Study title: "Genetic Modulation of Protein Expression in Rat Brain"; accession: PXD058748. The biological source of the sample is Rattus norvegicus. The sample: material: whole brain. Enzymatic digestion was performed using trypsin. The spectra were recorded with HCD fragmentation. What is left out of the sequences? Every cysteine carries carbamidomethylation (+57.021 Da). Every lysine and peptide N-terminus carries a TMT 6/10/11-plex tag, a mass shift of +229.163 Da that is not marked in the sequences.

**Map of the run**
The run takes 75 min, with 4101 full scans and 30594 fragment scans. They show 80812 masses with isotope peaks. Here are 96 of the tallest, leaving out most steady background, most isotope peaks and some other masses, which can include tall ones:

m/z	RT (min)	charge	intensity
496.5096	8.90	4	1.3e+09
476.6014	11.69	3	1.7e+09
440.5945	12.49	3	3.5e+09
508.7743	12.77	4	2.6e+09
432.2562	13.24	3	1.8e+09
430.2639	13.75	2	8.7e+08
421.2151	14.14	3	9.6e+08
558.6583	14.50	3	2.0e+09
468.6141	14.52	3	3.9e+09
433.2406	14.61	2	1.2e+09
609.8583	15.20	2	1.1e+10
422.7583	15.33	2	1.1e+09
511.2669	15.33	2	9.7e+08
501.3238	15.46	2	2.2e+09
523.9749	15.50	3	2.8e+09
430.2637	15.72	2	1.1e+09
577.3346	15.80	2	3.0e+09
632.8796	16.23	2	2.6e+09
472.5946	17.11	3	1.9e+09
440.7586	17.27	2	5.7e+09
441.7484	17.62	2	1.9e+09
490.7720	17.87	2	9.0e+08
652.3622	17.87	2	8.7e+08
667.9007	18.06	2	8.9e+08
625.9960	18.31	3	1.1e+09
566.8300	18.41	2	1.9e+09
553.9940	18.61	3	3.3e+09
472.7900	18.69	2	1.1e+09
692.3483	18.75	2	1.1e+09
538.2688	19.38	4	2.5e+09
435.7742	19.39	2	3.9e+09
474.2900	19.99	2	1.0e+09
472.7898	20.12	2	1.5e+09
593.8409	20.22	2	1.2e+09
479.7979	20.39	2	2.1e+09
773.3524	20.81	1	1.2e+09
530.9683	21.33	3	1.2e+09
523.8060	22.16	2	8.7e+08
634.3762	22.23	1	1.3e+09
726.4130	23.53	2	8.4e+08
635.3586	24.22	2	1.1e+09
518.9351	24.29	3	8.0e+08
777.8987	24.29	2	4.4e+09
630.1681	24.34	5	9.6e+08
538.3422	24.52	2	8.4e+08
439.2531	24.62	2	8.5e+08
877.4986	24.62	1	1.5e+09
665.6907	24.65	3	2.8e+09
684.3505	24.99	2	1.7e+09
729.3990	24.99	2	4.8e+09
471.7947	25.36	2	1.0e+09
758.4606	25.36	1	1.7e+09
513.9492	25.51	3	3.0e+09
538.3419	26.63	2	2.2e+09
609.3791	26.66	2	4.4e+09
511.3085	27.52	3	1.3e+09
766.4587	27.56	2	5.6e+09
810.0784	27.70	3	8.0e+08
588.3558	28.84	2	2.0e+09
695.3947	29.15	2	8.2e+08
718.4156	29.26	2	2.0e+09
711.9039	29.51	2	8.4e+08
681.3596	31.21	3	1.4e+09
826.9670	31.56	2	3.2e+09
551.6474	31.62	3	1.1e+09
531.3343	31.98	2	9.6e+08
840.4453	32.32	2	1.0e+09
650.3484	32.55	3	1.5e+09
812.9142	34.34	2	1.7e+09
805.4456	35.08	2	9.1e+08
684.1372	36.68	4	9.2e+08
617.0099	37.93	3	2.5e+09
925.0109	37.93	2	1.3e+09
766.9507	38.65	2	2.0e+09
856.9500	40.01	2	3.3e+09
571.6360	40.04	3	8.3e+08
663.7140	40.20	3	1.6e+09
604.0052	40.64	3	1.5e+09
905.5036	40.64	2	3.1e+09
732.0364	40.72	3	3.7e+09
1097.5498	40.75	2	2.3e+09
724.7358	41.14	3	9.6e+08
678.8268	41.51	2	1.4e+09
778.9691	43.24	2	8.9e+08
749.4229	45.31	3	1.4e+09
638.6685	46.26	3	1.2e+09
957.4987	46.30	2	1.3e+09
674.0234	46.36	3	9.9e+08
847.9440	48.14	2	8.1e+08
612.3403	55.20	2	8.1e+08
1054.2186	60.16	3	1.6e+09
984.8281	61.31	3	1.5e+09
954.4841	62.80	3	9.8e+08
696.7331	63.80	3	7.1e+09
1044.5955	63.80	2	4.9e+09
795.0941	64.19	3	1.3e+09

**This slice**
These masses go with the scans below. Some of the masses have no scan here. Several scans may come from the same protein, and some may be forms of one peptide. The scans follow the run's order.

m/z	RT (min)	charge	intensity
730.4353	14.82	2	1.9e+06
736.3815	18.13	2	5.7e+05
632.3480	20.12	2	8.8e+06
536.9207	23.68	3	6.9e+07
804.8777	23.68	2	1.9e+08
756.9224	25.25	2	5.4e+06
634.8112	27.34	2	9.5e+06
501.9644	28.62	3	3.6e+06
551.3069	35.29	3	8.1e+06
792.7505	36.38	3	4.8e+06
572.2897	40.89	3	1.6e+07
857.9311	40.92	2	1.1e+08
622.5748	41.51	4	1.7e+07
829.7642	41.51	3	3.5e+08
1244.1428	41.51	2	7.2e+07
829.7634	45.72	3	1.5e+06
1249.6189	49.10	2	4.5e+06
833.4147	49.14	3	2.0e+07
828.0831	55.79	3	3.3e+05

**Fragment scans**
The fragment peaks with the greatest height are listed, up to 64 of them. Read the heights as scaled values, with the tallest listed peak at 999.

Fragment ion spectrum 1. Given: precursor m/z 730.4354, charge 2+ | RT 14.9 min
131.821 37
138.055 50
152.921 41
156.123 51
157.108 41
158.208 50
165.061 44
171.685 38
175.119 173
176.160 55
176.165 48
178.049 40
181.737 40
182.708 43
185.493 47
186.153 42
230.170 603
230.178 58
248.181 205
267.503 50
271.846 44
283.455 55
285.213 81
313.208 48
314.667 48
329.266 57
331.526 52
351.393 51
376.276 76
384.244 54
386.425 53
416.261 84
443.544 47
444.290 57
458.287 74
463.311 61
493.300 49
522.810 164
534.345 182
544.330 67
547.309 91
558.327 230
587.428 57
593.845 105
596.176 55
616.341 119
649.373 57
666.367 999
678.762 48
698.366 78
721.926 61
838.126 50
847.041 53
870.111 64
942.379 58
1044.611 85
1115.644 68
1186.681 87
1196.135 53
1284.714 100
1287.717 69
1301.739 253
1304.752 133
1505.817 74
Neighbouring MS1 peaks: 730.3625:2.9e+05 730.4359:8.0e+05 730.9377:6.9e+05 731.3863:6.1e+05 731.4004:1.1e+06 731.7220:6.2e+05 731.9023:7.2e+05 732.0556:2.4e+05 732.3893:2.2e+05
Top hit: KQEAEAAVR
Assignment confidence: very strong
From: DnaJ homolog subfamily C member 11 (Dnajc11, A6IUF7)
Peak assignments:
157.108: y(1)-H2O
175.119: y(1)
230.170: whole tag
416.261: y(4)
458.287: b(4) 2+
522.810: b(5) 2+
558.327: b(6) 2+
587.428: b(1)
593.845: b(7) 2+
616.341: y(6)
721.926: prec-NH3 2+
1044.611: b(5)
1115.644: b(6)
1186.681: b(7)

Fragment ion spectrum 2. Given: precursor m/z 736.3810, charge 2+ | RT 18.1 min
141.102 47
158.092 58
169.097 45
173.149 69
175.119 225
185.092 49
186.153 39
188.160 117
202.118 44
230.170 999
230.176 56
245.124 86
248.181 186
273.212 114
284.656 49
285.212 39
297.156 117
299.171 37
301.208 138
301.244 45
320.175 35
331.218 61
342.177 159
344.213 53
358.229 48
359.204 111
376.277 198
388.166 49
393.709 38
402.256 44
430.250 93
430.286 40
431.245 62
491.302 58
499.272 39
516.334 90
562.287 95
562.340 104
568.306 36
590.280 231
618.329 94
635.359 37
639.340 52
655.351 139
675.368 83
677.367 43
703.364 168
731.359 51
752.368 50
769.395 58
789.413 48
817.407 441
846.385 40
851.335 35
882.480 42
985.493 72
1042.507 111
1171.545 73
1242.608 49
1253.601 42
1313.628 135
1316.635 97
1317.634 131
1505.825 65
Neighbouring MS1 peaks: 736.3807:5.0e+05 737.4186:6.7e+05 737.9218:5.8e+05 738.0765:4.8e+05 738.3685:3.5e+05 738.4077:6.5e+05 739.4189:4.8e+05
Top hit: AECLNPAQPSR
Assignment confidence: very strong
From: RCG19928 (rCG_19928, A6KTD4)
Peak assignments:
158.092: y(1)-NH3
175.119: y(1)
230.170: whole tag
245.124: y(2)-NH3
273.212: a(1)
297.156: int PAQ
301.208: b(1)
342.177: y(3)-NH3
359.204: y(3)
388.166: int CLN
402.256: a(2)
430.250: b(2)
562.287: a(3)
590.280: b(3)
655.351: y(6)
675.368: a(4)
703.364: b(4)
752.368: y(7)-NH3
769.395: y(7)
789.413: a(5)
817.407: b(5)
882.480: y(8)
985.493: b(7)
1042.507: y(9)
1171.545: y(10)

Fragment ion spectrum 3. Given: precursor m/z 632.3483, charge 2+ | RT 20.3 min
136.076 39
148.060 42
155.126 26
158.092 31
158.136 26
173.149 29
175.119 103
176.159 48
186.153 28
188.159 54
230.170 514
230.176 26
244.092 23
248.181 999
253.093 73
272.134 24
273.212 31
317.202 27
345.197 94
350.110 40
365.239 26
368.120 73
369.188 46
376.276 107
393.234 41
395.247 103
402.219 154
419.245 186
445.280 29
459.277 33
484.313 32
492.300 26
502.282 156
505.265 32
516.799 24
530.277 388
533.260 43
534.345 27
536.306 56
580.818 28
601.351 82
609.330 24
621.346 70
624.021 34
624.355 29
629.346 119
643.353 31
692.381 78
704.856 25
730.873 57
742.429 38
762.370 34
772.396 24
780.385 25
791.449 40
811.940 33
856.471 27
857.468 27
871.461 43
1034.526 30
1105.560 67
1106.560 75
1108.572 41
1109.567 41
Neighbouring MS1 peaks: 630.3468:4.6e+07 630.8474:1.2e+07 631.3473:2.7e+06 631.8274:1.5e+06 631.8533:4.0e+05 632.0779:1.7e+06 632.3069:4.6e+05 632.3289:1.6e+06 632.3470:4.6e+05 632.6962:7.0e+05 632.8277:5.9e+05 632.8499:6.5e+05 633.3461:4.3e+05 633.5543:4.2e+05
Top hit: YVEAVSPNR
Assignment confidence: strong
From: Aminopeptidase N (Anpep, P15684)
Peak assignments:
136.076: Y immonium
158.092: y(1)-NH3
175.119: y(1)
230.170: whole tag
272.134: y(2)-NH3
365.239: a(1)
369.188: y(3)-NH3
393.234: b(1)
492.300: b(2)
621.346: b(3)
643.353: y(6)
692.381: b(4)
772.396: y(7)
791.449: b(5)
871.461: y(8)

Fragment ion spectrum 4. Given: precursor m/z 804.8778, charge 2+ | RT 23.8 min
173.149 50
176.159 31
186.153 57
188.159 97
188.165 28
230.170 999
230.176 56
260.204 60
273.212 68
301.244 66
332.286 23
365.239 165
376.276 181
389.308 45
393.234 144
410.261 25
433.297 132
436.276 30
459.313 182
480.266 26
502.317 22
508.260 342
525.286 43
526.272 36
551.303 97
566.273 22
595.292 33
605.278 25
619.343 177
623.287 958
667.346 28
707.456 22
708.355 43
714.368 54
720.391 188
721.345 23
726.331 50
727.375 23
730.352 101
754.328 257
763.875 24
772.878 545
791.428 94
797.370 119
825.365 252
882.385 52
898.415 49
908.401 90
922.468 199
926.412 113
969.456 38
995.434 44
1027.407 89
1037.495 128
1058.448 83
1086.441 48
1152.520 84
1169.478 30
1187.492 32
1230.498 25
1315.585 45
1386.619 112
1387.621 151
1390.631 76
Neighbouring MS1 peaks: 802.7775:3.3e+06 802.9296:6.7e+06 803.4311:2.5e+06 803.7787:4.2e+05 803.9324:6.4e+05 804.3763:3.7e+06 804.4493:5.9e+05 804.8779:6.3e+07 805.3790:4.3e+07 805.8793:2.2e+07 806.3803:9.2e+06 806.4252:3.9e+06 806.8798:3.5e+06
Top hit: YDDMATCM[Oxidation]K
Assignment confidence: very strong
From: 14-3-3 protein theta (Ywhaq, P68255)
Peak assignments:
230.170: whole tag
365.239: a(1)
376.276: y(1)
393.234: b(1)
459.313: y(2)-CH4SO
480.266: a(2)
508.260: b(2)
595.292: a(3)
605.278: b(3)-H2O
619.343: y(3)-CH4SO
623.287: b(3)
720.391: y(4)-CH4SO
726.331: a(4)
754.328: b(4)
772.878: prec-CH4SO 2+
791.428: y(5)-CH4SO
797.370: a(5)
825.365: b(5)
898.415: a(6)
908.401: b(6)-H2O
922.468: y(6)-CH4SO
926.412: b(6)
1037.495: y(7)-CH4SO
1058.448: a(7)
1086.441: b(7)
1152.520: y(8)-CH4SO
1169.478: b(8)-CH4SO

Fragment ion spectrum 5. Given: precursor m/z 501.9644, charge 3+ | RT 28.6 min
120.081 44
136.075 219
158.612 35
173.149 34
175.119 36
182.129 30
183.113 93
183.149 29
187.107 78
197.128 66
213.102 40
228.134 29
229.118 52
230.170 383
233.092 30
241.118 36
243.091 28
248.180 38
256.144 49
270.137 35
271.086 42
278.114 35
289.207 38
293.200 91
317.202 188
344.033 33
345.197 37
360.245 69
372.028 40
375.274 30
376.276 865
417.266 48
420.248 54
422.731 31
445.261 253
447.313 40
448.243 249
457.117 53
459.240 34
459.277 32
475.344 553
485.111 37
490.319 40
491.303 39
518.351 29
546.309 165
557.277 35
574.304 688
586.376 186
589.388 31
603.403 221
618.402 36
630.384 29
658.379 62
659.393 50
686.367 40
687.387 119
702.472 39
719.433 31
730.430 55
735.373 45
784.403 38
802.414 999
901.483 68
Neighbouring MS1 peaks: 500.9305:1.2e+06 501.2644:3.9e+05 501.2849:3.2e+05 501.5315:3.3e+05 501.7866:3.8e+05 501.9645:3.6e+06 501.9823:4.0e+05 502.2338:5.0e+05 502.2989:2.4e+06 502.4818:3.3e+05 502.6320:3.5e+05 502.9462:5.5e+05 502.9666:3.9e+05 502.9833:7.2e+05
Top hit: SQELDVQVK
Assignment confidence: very strong
From: Extended synaptotagmin-1 (Esyt1, Q9Z1X1)
Peak assignments:
228.134: int VQ
229.118: int LD
230.170: whole tag
289.207: a(1)
317.202: b(1)
376.276: y(1)
417.266: a(2)
445.261: b(2)
475.344: y(2)
546.309: a(3)
557.277: b(3)-NH3
574.304: b(3)
586.376: y(3)-NH3
603.403: y(3)
659.393: a(4)
687.387: b(4)
702.472: y(4)
784.403: b(5)-H2O
802.414: b(5)
901.483: b(6)

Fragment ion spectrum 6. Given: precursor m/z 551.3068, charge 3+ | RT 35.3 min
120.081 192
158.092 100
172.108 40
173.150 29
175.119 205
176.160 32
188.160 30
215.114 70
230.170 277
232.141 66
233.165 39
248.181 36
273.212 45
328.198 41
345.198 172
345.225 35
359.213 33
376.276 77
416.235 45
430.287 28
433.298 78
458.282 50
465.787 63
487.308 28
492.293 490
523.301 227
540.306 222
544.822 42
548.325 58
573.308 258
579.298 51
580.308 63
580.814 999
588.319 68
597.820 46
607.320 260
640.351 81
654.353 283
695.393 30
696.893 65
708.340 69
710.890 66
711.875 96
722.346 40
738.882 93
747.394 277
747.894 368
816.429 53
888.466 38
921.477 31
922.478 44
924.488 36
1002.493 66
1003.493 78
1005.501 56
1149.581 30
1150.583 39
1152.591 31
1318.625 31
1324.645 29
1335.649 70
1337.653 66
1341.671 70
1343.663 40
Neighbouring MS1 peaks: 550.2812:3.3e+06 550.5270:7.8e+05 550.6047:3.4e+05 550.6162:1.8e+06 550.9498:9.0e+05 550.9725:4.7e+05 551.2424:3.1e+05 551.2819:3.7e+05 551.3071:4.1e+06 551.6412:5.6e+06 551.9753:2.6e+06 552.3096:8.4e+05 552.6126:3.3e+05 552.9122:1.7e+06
Top hit: DLDKDDFLGR
Assignment confidence: very strong
From: Extended synaptotagmin-1 (Esyt1, Q9Z1X1)
Peak assignments:
120.081: F immonium
158.092: y(1)-NH3
175.119: y(1)
215.114: y(2)-NH3
230.170: whole tag
232.141: y(2)
328.198: y(3)-NH3
345.198: b(1)
345.225: y(3)
430.287: a(2)
458.282: b(2)
465.787: b(4) 2+
492.293: y(4)
523.301: b(5) 2+
540.306: y(7) 2+
573.308: b(3)
580.814: b(6) 2+
588.319: int DKD
597.820: y(8) 2+
607.320: y(5)
654.353: b(7) 2+
710.890: b(8) 2+
722.346: y(6)

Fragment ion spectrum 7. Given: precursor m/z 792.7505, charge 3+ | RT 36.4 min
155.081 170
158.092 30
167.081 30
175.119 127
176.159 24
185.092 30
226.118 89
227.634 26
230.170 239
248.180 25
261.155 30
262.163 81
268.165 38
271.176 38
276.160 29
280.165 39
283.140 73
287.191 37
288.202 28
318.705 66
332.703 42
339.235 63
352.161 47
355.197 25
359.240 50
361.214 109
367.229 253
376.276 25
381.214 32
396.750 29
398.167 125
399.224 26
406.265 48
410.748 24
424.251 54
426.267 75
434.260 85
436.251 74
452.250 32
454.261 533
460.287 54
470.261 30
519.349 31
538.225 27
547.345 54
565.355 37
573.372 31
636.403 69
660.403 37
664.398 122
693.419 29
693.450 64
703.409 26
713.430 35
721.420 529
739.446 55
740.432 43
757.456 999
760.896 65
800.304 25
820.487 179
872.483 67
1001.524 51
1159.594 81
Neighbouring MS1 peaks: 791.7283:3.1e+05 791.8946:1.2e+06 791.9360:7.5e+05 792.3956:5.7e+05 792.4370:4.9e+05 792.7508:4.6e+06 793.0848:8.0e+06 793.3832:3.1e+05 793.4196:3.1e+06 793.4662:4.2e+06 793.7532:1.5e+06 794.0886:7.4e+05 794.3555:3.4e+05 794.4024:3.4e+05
Top hit: HSPLGVPGAGDGTEDPSLTALR
Assignment confidence: very strong
From: Palmdelphin (Palmd, Q4KM62)
Peak assignments:
155.081: int PG
158.092: y(1)-NH3
167.081: int SP-H2O
175.119: y(1)
185.092: int SP
226.118: int PGA
227.634: b(2) 2+
230.170: whole tag
268.165: int PLG
271.176: y(2)-NH3
276.160: b(3) 2+
283.140: int PGAG
287.191: y(5) 2+
288.202: y(2)
332.703: b(4) 2+
339.235: a(1)
355.197: int SPLG
359.240: y(3)
361.214: b(5) 2+
367.229: b(1)
398.167: int PGAGD
399.224: int PSLT
410.748: b(6) 2+
426.267: a(2)
436.251: b(2)-H2O
454.261: b(2)
460.287: y(4)
470.261: int PSLTA
573.372: y(5)
636.403: a(4)
660.403: y(6)
664.398: b(4)
703.409: b(5)-H2O
721.420: b(5)
739.446: y(7)-H2O
740.432: y(7)-NH3
757.456: y(7)
820.487: b(6)
872.483: y(8)
1001.524: y(9)
1159.594: y(11)

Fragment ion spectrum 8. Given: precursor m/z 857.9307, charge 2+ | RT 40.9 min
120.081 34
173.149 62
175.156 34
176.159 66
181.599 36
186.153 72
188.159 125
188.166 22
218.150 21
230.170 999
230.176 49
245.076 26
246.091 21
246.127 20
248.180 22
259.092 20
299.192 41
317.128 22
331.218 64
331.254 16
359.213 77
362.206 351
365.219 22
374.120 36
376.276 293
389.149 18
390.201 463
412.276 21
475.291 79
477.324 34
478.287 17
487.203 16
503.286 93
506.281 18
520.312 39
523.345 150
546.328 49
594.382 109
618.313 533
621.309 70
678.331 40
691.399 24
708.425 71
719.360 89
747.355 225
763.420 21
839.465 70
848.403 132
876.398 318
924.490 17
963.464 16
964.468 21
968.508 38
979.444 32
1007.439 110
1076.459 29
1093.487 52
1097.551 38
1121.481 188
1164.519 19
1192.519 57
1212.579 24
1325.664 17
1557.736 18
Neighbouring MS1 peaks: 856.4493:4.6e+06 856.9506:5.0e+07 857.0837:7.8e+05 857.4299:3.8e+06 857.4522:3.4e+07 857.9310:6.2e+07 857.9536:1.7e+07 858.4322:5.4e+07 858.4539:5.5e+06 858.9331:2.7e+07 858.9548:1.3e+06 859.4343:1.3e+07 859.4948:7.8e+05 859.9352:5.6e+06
Top hit: CLDEEMNAFK
Assignment confidence: very strong
From: Septin (Septin6, A0A8I6AA08)
Peak assignments:
120.081: F immonium
230.170: whole tag
245.076: int DE
246.091: int MN
259.092: int EE
317.128: int MNA
362.206: a(1)
374.120: int DEE
376.276: y(1)
390.201: b(1)
475.291: a(2)
487.203: int LDEE
503.286: b(2)
523.345: y(2)
594.382: y(3)
618.313: b(3)
691.399: y(4)-NH3
708.425: y(4)
719.360: a(4)
747.355: b(4)
839.465: y(5)
848.403: a(5)
876.398: b(5)
968.508: y(6)
979.444: a(6)
1007.439: b(6)
1093.487: a(7)
1097.551: y(7)
1121.481: b(7)
1164.519: a(8)
1192.519: b(8)
1212.579: y(8)
1325.664: y(9)

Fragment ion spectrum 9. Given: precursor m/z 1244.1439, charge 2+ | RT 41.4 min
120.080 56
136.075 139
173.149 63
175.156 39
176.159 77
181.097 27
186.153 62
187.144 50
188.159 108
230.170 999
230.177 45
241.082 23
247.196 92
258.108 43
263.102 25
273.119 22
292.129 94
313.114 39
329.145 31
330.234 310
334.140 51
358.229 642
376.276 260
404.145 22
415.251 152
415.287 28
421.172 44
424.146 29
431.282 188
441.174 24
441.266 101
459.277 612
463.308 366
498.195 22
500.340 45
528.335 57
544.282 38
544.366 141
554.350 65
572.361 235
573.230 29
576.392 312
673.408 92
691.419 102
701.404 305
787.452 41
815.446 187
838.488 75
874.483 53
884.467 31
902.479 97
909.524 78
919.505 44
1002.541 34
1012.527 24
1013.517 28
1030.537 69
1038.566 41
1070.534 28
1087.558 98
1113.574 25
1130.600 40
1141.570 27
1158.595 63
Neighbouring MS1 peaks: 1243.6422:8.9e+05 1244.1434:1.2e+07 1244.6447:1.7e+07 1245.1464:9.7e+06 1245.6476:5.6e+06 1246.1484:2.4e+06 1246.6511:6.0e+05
Top hit: QTIENSQGAYQEAFDISK
Assignment confidence: very strong
From: 14-3-3 protein theta (Ywhaq, P68255)
Peak assignments:
120.080: F immonium
136.075: Y immonium
230.170: whole tag
258.108: int QE
263.102: int FD
273.119: int SQG
292.129: int YQ
329.145: int QEA
330.234: a(1)
334.140: int AFD
358.229: b(1)
376.276: y(1)
421.172: int YQE
431.282: a(2)
441.266: b(2)-H2O
459.277: b(2)
463.308: y(2)
544.366: a(3)
554.350: b(3)-H2O
572.361: b(3)
576.392: y(3)
673.408: y(4)-H2O
691.419: y(4)
701.404: b(4)
787.452: a(5)
815.446: b(5)
838.488: y(5)
874.483: a(6)
884.467: b(6)-H2O
902.479: b(6)
909.524: y(6)
1002.541: a(7)
1012.527: b(7)-H2O
1013.517: b(7)-NH3
1030.537: b(7)
1038.566: y(7)
1070.534: b(8)-NH3
1087.558: b(8)
1130.600: a(9)
1141.570: b(9)-NH3
1158.595: b(9)

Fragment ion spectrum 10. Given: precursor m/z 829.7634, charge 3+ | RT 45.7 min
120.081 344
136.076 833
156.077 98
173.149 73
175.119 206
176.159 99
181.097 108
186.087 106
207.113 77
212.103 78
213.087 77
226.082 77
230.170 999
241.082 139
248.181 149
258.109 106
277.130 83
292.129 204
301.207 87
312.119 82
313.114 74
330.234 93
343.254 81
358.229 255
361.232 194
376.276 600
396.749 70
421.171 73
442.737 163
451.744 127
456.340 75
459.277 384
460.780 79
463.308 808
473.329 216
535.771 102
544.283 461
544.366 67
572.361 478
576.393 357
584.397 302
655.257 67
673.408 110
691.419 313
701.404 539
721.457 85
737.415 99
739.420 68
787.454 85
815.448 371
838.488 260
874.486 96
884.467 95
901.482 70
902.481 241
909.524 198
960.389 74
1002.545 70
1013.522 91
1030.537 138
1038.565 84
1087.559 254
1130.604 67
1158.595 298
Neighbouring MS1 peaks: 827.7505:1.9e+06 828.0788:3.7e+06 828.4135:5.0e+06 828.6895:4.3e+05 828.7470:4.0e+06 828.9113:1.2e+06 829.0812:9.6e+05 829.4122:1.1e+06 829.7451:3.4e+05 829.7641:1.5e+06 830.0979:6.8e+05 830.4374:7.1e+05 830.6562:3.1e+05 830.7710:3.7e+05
The same neutral mass as scan 9, in a different charge state, but 4 min later. The peaks in common include scan 9's b(9), y(1), y(2), y(3), y(4), y(5), y(6) and y(7).
Top hit: QTIENSQGAYQEAFDISK
Assignment confidence: very strong
From: 14-3-3 protein theta (Ywhaq, P68255)
Peak assignments:
120.081: F immonium
136.076: Y immonium
186.087: int QG
230.170: whole tag
258.109: int QE
292.129: int YQ
330.234: a(1)
358.229: b(1)
376.276: y(1)
421.171: int YQE
459.277: b(2)
463.308: y(2)
544.366: a(3)
572.361: b(3)
576.393: y(3)
673.408: y(4)-H2O
691.419: y(4)
701.404: b(4)
787.454: a(5)
815.448: b(5)
838.488: y(5)
874.486: a(6)
884.467: b(6)-H2O
902.481: b(6)
909.524: y(6)
1002.545: a(7)
1030.537: b(7)
1038.565: y(7)
1087.559: b(8)
1130.604: a(9)
1158.595: b(9)

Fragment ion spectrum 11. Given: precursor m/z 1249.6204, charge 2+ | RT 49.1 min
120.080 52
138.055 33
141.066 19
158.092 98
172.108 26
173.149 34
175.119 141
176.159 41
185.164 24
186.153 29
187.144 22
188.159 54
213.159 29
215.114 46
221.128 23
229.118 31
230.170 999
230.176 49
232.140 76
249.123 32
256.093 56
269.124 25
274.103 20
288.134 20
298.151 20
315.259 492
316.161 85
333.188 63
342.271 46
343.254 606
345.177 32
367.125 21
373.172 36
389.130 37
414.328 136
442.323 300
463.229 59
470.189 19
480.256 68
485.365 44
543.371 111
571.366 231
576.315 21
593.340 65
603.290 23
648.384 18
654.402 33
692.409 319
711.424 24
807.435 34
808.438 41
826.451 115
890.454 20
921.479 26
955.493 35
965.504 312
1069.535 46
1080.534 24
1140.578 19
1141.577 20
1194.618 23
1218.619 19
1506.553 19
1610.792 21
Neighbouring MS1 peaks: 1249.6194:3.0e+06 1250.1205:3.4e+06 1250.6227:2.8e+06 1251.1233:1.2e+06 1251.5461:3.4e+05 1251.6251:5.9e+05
Top hit: IVEM[Oxidation]GDENATLDGTDVLFTGR
Assignment confidence: very strong
From: Putative hydrolase DDAH2 (Ddah2, Q6MG60)
Peak assignments:
120.080: F immonium
158.092: y(1)-NH3
175.119: y(1)
185.164: int VL-CO
213.159: int VL
215.114: y(2)-NH3
221.128: int FT-CO
229.118: int VE
230.170: whole tag
232.140: y(2)
249.123: int FT
256.093: int DGT-H2O
274.103: int DGT
315.259: a(1)
316.161: y(3)-NH3
333.188: y(3)
343.254: b(1)
373.172: int GTDV
389.130: int DGTD
414.328: a(2)
442.323: b(2)
463.229: y(4)-NH3
480.256: y(4)
543.371: a(3)
571.366: b(3)
576.315: y(5)-NH3
593.340: y(5)
654.402: b(4)-CH4SO
692.409: y(6)
711.424: b(5)-CH4SO
807.435: y(7)
826.451: b(6)-CH4SO
890.454: b(6)
955.493: b(7)-CH4SO
965.504: y(9)
1069.535: b(8)-CH4SO
1080.534: y(10)
1140.578: b(9)-CH4SO
1141.577: b(9)-CH4SO isotope

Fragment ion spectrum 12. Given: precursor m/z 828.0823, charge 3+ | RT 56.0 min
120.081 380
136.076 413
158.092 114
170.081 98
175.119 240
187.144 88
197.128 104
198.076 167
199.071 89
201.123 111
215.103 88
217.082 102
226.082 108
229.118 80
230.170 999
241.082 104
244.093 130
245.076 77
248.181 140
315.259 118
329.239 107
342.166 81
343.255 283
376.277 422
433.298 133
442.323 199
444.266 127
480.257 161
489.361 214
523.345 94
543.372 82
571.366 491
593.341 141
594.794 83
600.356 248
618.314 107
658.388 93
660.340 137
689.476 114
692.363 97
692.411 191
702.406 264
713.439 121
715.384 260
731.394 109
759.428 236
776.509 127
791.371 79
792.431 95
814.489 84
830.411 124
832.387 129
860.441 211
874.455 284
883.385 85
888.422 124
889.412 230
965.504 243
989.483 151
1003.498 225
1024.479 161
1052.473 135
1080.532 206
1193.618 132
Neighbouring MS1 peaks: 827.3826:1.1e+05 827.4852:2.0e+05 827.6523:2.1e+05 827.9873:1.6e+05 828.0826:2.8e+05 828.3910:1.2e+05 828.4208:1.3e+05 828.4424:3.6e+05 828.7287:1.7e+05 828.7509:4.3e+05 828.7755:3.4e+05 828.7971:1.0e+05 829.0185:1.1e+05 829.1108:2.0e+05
Compared with scan 11, this peptide measures about 16.00 Da lighter. The peaks in common include scan 11's b(2), b(3), y(1), y(4), y(5), y(6), y(9) and y(10). Moved by the same mass: that scan's b(6) to 874.455.
Top hit: IVEMGDENATLDGTDVLFTGR
Assignment confidence: very strong
From: Putative hydrolase DDAH2 (Ddah2, Q6MG60)
Peak assignments:
120.081: F immonium
158.092: y(1)-NH3
175.119: y(1)
230.170: whole tag
315.259: a(1)
343.255: b(1)
442.323: b(2)
480.257: y(4)
543.372: a(3)
571.366: b(3)
593.341: y(5)
692.411: y(6)
702.406: b(4)
759.428: b(5)
874.455: b(6)
965.504: y(9)
1003.498: b(7)
1080.532: y(10)
1193.618: y(11)

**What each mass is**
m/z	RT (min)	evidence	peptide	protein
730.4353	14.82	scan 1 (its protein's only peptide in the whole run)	KQEAEAAVR	Dnajc11 (rests on one peptide)
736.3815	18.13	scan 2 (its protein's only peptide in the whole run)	AECLNPAQPSR	RCG19928 (A6KTD4) (rests on one peptide)
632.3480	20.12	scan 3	YVEAVSPNR	Anpep
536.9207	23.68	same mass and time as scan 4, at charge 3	YDDMATCM[Oxidation]K	Ywhaq
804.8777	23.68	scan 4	YDDMATCM[Oxidation]K	Ywhaq
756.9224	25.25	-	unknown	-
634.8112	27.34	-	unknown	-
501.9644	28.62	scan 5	SQELDVQVK	Esyt1
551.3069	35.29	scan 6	DLDKDDFLGR	Esyt1
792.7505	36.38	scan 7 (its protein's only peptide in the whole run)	HSPLGVPGAGDGTEDPSLTALR	Palmd (rests on one peptide)
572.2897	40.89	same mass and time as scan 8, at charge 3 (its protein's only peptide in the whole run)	CLDEEMNAFK	Septin6 (rests on one peptide)
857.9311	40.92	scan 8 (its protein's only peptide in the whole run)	CLDEEMNAFK	Septin6 (rests on one peptide)
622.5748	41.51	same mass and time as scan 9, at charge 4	QTIENSQGAYQEAFDISK	Ywhaq
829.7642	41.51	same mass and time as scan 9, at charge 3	QTIENSQGAYQEAFDISK	Ywhaq
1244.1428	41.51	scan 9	QTIENSQGAYQEAFDISK	Ywhaq
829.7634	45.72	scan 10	QTIENSQGAYQEAFDISK	Ywhaq
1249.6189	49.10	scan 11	IVEM[Oxidation]GDENATLDGTDVLFTGR	Ddah2
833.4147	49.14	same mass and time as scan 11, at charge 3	IVEM[Oxidation]GDENATLDGTDVLFTGR	Ddah2
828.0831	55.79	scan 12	IVEMGDENATLDGTDVLFTGR	Ddah2

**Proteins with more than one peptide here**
- Scans 4, 9 and 10: 2 peptides of 14-3-3 protein theta (Ywhaq, P68255). These scans cover residues 19-27 and 140-157 of its 245 residues.
- Scans 5 and 6: 2 peptides of Extended synaptotagmin-1 (Esyt1, Q9Z1X1). These scans cover residues 530-538 and 713-722 of its 1088 residues.